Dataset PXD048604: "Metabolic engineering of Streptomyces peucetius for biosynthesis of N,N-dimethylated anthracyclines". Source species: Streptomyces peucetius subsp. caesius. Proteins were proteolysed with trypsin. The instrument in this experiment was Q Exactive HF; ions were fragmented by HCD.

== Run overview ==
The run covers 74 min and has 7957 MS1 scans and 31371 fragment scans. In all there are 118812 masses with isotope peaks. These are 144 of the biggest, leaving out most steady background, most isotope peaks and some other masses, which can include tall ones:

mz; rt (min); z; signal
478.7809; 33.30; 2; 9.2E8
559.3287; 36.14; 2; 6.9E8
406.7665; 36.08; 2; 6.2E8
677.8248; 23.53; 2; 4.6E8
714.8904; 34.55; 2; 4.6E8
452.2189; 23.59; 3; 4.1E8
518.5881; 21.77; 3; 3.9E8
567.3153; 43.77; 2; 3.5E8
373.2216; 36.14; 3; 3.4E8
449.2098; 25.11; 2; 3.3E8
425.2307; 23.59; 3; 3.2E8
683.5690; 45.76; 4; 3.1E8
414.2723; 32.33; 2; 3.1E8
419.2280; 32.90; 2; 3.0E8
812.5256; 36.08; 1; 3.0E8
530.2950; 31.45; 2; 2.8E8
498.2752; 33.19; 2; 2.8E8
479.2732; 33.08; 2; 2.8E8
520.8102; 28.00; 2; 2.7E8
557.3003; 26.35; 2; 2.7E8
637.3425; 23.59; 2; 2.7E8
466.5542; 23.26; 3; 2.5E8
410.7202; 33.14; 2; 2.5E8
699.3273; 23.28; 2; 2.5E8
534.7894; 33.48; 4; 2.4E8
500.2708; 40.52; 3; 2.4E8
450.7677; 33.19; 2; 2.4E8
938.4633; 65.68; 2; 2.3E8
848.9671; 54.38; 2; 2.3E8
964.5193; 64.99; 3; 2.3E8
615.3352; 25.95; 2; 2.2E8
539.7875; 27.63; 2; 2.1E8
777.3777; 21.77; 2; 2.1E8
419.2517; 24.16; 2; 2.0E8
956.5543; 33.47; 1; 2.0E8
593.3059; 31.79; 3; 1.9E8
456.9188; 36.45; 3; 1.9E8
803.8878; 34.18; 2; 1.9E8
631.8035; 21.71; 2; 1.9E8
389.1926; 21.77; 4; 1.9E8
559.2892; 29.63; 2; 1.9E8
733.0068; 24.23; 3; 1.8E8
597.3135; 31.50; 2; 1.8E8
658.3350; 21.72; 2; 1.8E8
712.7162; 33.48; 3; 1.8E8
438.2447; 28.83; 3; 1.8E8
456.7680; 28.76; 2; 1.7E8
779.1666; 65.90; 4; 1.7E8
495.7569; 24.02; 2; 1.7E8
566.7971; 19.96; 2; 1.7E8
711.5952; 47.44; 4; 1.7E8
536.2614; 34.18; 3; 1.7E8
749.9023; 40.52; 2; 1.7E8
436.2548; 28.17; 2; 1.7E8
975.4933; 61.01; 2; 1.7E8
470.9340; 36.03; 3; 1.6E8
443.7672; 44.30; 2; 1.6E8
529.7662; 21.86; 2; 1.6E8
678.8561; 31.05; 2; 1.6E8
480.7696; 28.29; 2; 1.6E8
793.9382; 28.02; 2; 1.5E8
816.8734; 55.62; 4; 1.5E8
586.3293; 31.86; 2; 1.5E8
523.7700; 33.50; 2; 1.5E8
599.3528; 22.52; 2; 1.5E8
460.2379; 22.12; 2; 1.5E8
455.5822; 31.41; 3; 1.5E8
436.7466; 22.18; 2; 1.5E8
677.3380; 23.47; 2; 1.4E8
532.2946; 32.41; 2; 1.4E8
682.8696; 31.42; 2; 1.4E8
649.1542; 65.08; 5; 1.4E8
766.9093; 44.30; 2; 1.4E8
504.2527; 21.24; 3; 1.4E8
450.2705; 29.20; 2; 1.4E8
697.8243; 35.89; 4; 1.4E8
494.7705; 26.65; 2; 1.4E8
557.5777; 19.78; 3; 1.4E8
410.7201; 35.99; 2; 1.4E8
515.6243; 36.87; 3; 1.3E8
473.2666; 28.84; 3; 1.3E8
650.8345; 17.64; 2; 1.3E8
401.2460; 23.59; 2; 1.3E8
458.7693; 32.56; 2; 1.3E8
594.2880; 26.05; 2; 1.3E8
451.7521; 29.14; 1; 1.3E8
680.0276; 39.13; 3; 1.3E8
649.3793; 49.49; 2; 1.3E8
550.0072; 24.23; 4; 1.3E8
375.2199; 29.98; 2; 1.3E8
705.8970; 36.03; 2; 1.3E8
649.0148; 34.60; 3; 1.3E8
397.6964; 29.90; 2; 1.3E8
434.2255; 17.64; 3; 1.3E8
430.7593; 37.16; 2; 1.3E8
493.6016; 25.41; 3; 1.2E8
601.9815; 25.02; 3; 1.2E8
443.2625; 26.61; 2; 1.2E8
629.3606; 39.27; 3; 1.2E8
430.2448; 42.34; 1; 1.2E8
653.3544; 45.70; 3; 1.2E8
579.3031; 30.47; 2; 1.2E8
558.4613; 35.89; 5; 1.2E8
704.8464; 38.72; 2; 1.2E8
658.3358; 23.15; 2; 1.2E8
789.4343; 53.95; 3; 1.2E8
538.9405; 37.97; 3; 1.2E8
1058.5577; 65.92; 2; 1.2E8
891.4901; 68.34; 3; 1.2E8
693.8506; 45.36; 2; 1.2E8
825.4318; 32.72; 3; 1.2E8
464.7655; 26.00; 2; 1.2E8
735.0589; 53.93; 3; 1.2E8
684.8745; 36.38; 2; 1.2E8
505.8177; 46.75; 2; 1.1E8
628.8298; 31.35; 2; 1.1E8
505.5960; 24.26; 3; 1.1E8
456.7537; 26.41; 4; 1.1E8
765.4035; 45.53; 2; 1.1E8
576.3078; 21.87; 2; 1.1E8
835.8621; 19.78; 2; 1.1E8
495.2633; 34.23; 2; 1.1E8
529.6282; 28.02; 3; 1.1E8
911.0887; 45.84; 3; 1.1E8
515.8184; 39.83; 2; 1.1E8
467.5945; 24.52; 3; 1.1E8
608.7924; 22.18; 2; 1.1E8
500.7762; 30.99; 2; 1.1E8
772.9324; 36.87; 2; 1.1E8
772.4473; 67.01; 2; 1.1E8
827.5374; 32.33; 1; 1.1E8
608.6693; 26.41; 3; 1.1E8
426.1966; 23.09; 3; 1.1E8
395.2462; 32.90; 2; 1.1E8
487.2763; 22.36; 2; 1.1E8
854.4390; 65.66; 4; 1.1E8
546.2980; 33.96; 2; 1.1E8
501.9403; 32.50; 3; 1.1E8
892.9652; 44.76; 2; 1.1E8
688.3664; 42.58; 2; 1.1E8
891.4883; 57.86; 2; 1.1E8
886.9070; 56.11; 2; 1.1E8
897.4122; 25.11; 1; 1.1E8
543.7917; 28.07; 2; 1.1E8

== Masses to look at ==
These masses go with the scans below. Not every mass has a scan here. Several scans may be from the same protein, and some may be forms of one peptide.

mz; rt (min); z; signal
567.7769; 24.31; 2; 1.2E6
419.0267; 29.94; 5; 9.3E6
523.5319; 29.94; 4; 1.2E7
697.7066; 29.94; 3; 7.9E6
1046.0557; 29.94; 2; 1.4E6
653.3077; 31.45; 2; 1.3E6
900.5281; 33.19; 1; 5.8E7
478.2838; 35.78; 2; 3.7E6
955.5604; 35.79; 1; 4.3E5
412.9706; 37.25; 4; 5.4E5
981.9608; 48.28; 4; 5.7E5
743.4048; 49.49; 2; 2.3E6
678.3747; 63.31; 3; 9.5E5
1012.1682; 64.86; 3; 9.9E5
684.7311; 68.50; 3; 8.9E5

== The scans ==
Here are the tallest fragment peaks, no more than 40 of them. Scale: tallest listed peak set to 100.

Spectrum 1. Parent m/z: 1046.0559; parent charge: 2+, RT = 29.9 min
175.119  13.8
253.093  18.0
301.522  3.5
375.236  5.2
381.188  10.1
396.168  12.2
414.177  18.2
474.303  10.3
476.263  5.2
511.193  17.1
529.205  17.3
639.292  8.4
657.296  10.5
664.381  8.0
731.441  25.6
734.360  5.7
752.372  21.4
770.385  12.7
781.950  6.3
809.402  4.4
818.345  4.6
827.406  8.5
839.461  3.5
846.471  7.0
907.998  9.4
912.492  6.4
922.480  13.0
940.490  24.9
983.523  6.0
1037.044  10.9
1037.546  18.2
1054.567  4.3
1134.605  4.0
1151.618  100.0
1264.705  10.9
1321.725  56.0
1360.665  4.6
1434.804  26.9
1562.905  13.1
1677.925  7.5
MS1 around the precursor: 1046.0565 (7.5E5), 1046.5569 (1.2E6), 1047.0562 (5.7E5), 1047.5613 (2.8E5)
Proposed peptide: EFHDKLGLPAHDKEVTVR
Estimated confidence: 99%
Fragment assignments:
* 175.12 = y1
* 253.09 = internal-HD
* 375.24 = y3
* 381.19 = internal-HDK
* 396.17 = b3-H2O
* 414.18 = b3
* 474.30 = y4
* 511.19 = b4-H2O
* 529.21 = b4
* 639.29 = b5-H2O
* 657.30 = b5
* 731.44 = y6
* 752.37 = b6-H2O
* 770.39 = b6
* 781.95 = y14²⁺
* 809.40 = b14²⁺
* 827.41 = b7
* 839.46 = y15²⁺
* 846.47 = y7
* 908.00 = y16²⁺
* 912.49 = a8
* 922.48 = b8-H2O
* 940.49 = b8
* 983.52 = y8
* 1037.04 = prec-H2O²⁺
* 1037.55 = b9
* 1054.57 = y9
* 1151.62 = y10
* 1264.71 = y11
* 1321.73 = y12
* 1360.67 = b12
* 1434.80 = y13
* 1562.91 = y14
* 1677.93 = y15

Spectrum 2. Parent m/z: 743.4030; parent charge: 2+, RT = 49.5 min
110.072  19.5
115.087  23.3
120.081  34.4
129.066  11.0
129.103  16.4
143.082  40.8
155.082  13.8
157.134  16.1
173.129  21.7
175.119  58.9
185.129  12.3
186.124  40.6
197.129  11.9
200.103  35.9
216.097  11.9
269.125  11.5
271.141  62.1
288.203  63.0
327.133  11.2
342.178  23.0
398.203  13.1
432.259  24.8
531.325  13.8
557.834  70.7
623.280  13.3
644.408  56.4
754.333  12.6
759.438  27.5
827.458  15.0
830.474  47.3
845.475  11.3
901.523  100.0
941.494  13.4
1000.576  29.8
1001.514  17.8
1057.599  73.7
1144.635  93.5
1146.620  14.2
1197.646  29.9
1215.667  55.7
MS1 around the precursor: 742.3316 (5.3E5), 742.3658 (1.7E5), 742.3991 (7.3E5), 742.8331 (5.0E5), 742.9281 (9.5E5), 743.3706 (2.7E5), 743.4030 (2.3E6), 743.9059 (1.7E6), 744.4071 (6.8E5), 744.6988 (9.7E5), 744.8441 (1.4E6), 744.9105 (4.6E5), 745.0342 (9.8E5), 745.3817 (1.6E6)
Proposed peptide: AAQASGVAADLVSGLR
Estimated confidence: 90%
Fragment assignments:
* 115.09 = a2
* 143.08 = b2
* 175.12 = y1
* 200.10 = internal-AQ
* 216.10 = internal-ASG
* 271.14 = b3
* 288.20 = y2
* 342.18 = b4
* 432.26 = y4
* 531.33 = y5
* 644.41 = y6
* 759.44 = y7
* 830.47 = y8
* 1000.58 = y10
* 1057.60 = y11
* 1144.64 = y12
* 1197.65 = y13-H2O
* 1215.67 = y13

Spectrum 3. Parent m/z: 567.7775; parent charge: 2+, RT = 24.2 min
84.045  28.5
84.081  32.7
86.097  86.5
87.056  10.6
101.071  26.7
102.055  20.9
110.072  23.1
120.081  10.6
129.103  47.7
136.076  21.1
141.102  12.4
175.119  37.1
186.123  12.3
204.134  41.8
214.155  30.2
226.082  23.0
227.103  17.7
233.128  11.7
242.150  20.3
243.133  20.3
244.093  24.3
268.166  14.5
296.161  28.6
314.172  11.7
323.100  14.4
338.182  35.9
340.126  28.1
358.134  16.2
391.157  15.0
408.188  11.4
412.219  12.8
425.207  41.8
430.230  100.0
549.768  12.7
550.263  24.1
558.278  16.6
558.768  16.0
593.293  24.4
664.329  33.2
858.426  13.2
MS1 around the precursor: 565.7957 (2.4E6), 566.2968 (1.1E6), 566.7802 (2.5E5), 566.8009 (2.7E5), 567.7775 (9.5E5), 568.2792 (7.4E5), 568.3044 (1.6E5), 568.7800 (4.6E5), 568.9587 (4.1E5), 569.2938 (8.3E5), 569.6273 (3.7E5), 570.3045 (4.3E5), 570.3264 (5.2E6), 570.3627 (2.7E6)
Proposed peptide: ENNIAYPEGK
Estimated confidence: 99%
Fragment assignments:
* 84.05 = E-H2O immonium
* 84.08 = K-NH3 immonium
* 86.10 = L/I immonium
* 87.06 = N immonium
* 102.06 = a1
* 129.10 = y1-H2O
* 136.08 = Y immonium
* 186.12 = y2-H2O
* 204.13 = y2
* 226.08 = b2-H2O
* 227.10 = internal-PE
* 244.09 = b2
* 340.13 = b3-H2O
* 358.13 = b3
* 412.22 = y4-H2O
* 430.23 = y4
* 558.77 = prec-H2O²⁺
* 593.29 = y5
* 664.33 = y6

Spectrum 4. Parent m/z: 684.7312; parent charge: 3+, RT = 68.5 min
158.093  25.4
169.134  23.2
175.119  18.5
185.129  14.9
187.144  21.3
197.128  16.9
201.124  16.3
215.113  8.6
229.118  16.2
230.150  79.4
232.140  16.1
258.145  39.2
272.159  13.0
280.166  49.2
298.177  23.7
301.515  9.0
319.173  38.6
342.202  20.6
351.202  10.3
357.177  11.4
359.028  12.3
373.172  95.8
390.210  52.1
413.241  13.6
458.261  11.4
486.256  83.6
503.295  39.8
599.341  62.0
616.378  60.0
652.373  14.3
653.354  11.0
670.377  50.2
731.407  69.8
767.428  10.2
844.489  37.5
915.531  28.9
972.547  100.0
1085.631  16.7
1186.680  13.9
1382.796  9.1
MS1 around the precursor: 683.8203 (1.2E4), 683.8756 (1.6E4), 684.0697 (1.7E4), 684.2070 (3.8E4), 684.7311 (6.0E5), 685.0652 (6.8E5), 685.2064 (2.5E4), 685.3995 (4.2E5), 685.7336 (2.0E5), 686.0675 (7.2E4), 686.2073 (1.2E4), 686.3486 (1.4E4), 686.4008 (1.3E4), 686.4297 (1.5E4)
Proposed peptide: none found

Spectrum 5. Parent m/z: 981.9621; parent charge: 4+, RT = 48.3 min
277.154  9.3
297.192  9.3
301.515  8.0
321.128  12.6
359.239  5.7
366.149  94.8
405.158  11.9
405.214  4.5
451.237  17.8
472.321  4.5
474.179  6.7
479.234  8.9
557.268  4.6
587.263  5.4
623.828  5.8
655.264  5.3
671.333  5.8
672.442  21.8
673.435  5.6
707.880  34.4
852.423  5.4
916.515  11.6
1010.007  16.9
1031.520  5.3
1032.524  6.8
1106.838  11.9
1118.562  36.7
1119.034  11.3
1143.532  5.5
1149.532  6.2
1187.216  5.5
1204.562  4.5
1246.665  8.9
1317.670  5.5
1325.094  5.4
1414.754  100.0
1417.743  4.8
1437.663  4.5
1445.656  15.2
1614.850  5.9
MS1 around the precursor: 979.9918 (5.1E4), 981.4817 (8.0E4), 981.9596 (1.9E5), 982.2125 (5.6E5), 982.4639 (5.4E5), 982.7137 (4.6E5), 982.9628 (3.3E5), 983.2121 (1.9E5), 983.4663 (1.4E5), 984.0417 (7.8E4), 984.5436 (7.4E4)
Proposed peptide: MAYIQGENKPSGPGSGDGC(cam)PFC(cam)SIPAKSDEDSLIIAR
Estimated confidence: 90%
Fragment assignments:
* 277.15 = internal-YI
* 297.19 = internal-PAK
* 359.24 = y3
* 366.15 = b3
* 405.16 = internal-C(cam)PF
* 405.21 = internal-YIQ
* 451.24 = a4
* 472.32 = y4
* 479.23 = b4
* 623.83 = y11²⁺
* 672.44 = y6
* 707.88 = y13²⁺
* 916.52 = y8
* 1010.01 = y18²⁺
* 1031.52 = y9
* 1032.52 = y9 13C
* 1106.84 = y32³⁺
* 1118.56 = y10
* 1149.53 = y33³⁺
* 1187.22 = y34³⁺
* 1204.56 = y22²⁺
* 1246.67 = y11
* 1317.67 = y12
* 1325.09 = y25²⁺
* 1414.75 = y13
* 1445.66 = y28²⁺
* 1614.85 = y15

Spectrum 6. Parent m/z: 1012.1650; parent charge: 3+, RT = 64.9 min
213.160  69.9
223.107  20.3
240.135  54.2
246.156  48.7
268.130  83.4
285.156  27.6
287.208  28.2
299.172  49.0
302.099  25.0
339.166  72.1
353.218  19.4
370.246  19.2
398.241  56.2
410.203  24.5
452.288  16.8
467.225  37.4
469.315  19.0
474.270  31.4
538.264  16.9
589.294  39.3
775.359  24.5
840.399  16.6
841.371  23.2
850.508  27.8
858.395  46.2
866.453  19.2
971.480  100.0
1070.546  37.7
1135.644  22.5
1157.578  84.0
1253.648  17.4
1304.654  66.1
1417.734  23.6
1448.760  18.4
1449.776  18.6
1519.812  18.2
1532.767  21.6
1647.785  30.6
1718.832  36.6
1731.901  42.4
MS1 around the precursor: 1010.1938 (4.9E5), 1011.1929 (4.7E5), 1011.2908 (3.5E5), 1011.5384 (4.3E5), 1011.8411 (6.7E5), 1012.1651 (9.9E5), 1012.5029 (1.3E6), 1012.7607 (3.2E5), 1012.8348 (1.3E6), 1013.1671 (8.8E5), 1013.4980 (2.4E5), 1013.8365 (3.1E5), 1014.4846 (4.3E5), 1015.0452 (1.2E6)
Proposed peptide: unassigned

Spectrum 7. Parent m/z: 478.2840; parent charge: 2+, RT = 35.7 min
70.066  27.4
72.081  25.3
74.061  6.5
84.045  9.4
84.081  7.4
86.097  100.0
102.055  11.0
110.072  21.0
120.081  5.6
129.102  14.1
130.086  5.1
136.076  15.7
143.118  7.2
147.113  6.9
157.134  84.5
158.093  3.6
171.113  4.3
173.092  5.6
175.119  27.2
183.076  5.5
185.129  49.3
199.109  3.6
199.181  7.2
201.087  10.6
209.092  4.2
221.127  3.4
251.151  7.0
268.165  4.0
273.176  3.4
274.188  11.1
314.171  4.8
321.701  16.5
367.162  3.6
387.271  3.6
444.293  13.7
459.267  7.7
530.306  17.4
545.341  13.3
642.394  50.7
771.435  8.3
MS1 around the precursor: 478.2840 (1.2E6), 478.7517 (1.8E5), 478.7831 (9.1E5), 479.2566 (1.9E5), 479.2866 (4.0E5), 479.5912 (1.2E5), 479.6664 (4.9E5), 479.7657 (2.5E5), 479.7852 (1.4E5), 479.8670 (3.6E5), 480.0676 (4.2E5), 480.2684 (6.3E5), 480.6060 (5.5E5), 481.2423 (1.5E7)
Proposed peptide: ALEPTGLVR
Estimated confidence: 99%
Fragment assignments:
* 70.07 = P immonium
* 72.08 = V immonium
* 74.06 = T immonium
* 84.05 = E-H2O immonium
* 86.10 = L/I immonium
* 102.06 = E immonium
* 143.12 = internal-GL-CO
* 157.13 = a2
* 158.09 = y1-NH3
* 171.11 = internal-GL
* 175.12 = y1
* 185.13 = b2
* 199.11 = internal-PT
* 273.18 = y5²⁺
* 274.19 = y2
* 314.17 = b3
* 321.70 = y6²⁺
* 387.27 = y3
* 444.29 = y4
* 545.34 = y5
* 642.39 = y6
* 771.44 = y7

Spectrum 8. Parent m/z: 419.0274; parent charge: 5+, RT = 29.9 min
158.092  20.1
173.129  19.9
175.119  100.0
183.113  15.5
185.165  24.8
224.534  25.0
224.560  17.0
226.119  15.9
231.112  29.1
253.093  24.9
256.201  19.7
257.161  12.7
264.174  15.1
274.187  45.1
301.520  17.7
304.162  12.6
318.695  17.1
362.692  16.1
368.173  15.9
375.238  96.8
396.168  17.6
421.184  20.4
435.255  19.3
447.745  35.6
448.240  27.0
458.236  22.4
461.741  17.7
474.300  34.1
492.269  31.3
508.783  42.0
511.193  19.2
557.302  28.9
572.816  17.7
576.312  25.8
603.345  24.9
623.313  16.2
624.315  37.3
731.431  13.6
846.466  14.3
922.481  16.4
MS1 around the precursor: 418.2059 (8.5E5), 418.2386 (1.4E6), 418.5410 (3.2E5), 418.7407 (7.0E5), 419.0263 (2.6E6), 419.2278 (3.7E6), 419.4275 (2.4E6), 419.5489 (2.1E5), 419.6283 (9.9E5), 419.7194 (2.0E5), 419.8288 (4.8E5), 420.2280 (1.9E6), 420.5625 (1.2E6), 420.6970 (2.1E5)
Same neutral mass as scan 1, at another charge and at about the same time. Shared peaks include that scan's y1, y3, y4, y6 and y7.
Proposed peptide: EFHDKLGLPAHDKEVTVR
Estimated confidence: 99%
Fragment assignments:
* 158.09 = y1-NH3
* 175.12 = y1
* 253.09 = internal-HD
* 257.16 = y2-NH3
* 274.19 = y2
* 375.24 = y3
* 396.17 = b3-H2O
* 421.18 = internal-PAHD
* 461.74 = b8-H2O²⁺
* 474.30 = y4
* 492.27 = y8²⁺
* 511.19 = b4-H2O
* 576.31 = y10²⁺
* 603.35 = y5
* 623.31 = b11²⁺
* 731.43 = y6
* 846.47 = y7
* 922.48 = b8-H2O

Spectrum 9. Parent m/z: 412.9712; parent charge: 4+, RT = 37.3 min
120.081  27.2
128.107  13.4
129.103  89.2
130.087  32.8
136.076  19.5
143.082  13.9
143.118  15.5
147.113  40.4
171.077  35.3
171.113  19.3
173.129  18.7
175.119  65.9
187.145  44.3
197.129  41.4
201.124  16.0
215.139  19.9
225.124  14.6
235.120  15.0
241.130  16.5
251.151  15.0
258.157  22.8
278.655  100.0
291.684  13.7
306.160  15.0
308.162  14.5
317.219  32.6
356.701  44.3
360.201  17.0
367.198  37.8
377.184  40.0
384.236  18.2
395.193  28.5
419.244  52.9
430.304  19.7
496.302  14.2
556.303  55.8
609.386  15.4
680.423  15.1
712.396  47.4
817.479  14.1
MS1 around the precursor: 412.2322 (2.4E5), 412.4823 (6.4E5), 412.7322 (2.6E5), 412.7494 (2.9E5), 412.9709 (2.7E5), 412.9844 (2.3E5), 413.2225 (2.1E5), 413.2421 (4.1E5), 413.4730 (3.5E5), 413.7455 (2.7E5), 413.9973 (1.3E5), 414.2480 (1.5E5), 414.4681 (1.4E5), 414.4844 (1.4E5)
Proposed peptide: VTLESAC(cam)AHALHLAR
Estimated confidence: 90%
Fragment assignments:
* 173.13 = a2
* 175.12 = y1
* 201.12 = b2
* 496.30 = y4
* 609.39 = y5
* 680.42 = y6
* 817.48 = y7

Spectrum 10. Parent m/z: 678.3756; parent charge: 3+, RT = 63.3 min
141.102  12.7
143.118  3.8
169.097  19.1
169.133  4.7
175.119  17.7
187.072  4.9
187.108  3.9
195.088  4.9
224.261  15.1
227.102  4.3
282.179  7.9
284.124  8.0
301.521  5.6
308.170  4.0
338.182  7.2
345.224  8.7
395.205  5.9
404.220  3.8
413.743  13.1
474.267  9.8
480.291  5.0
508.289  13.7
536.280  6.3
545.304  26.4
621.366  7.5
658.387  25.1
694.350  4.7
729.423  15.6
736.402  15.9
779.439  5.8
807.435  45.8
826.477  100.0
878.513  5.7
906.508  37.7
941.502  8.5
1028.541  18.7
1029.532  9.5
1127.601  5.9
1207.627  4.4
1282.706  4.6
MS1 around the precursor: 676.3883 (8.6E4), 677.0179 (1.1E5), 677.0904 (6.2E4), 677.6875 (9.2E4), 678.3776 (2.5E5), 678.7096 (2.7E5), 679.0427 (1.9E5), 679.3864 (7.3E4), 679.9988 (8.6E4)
Proposed peptide: SLHGLLDAVVSDPALAEAVR
Estimated confidence: 99%
Fragment assignments:
* 141.10 = internal-PA-CO
* 169.10 = internal-PA
* 175.12 = y1
* 187.07 = internal-DA
* 187.11 = internal-VS
* 195.09 = internal-HG
* 282.18 = internal-PAL
* 284.12 = internal-DPA
* 308.17 = internal-LHG
* 338.18 = b3
* 345.22 = y3
* 395.21 = b4
* 404.22 = b8²⁺
* 413.74 = y8²⁺
* 474.27 = y4
* 480.29 = a5
* 508.29 = b5
* 545.30 = y5
* 621.37 = b6
* 658.39 = y6
* 729.42 = y7
* 736.40 = b7
* 779.44 = a8
* 807.44 = b8
* 826.48 = y8
* 878.51 = a9
* 906.51 = b9
* 941.50 = y9
* 1028.54 = y10
* 1127.60 = y11
* 1207.63 = b12

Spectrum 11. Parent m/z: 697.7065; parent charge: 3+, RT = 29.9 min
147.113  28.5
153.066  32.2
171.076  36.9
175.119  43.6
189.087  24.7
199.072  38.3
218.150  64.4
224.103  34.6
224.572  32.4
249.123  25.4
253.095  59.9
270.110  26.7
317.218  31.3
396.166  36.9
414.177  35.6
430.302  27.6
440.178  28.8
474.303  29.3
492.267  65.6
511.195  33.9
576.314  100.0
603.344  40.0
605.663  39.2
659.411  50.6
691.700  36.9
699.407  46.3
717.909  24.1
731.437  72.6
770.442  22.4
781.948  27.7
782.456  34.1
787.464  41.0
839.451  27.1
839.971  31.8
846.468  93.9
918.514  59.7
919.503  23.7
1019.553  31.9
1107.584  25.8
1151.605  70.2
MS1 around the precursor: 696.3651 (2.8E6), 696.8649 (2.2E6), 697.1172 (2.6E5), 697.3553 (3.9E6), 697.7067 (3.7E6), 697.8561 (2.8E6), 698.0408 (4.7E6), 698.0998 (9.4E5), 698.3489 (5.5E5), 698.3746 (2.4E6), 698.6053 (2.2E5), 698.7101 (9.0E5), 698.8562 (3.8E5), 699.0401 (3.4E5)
Same neutral mass as scan 1, at another charge and at about the same time. The peaks in common include that scan's b3, y1, y4, y6, y7, y10, y14²⁺ and y15²⁺.
Proposed peptide: EFHDKLGLPAHDKEVTVR
Estimated confidence: 99%
Fragment assignments:
* 175.12 = y1
* 249.12 = a2
* 253.10 = internal-HD
* 396.17 = b3-H2O
* 414.18 = b3
* 474.30 = y4
* 492.27 = y8²⁺
* 511.20 = b4-H2O
* 576.31 = y10²⁺
* 603.34 = y5
* 605.66 = y16³⁺
* 691.70 = prec-H2O³⁺
* 717.91 = y13²⁺
* 731.44 = y6
* 781.95 = y14²⁺
* 782.46 = y14²⁺ 13C
* 839.45 = y15²⁺
* 846.47 = y7
* 1151.61 = y10

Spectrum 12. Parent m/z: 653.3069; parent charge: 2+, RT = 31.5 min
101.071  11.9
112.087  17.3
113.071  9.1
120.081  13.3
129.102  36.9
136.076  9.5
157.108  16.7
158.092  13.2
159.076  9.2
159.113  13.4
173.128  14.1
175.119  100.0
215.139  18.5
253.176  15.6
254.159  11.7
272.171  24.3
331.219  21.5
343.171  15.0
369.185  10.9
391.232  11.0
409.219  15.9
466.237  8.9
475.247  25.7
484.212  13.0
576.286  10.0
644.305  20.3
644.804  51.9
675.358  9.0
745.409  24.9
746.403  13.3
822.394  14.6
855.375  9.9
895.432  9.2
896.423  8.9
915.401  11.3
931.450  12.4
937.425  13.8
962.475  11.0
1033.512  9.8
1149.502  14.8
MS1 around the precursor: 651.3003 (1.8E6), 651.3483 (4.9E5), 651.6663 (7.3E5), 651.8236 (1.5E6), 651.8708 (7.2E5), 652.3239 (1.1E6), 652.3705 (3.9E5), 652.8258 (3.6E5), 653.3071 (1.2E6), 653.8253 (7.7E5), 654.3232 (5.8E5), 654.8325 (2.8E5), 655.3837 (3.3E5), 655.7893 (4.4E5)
Proposed peptide: RPDGSSSEDSLR
Estimated confidence: 70%
Fragment assignments:
* 112.09 = R-NH3 immonium
* 157.11 = y1-H2O
* 158.09 = y1-NH3
* 175.12 = y1
* 254.16 = b2
* 369.19 = b3
* 644.31 = prec-H2O²⁺
* 937.43 = y9
* 1149.50 = y11

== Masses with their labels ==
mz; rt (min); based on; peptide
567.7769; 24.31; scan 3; ENNIAYPEGK
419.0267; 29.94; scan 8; EFHDKLGLPAHDKEVTVR
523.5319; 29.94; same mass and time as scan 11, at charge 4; EFHDKLGLPAHDKEVTVR
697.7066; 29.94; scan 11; EFHDKLGLPAHDKEVTVR
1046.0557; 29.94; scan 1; EFHDKLGLPAHDKEVTVR
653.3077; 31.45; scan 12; RPDGSSSEDSLR (uncertain)
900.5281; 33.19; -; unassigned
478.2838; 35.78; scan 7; ALEPTGLVR
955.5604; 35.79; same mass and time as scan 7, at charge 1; ALEPTGLVR
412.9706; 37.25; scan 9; VTLESAC(cam)AHALHLAR
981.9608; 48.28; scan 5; MAYIQGENKPSGPGSGDGC(cam)PFC(cam)SIPAKSDEDSLIIAR
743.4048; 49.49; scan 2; AAQASGVAADLVSGLR
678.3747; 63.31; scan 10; SLHGLLDAVVSDPALAEAVR
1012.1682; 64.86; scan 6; unassigned
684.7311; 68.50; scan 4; unassigned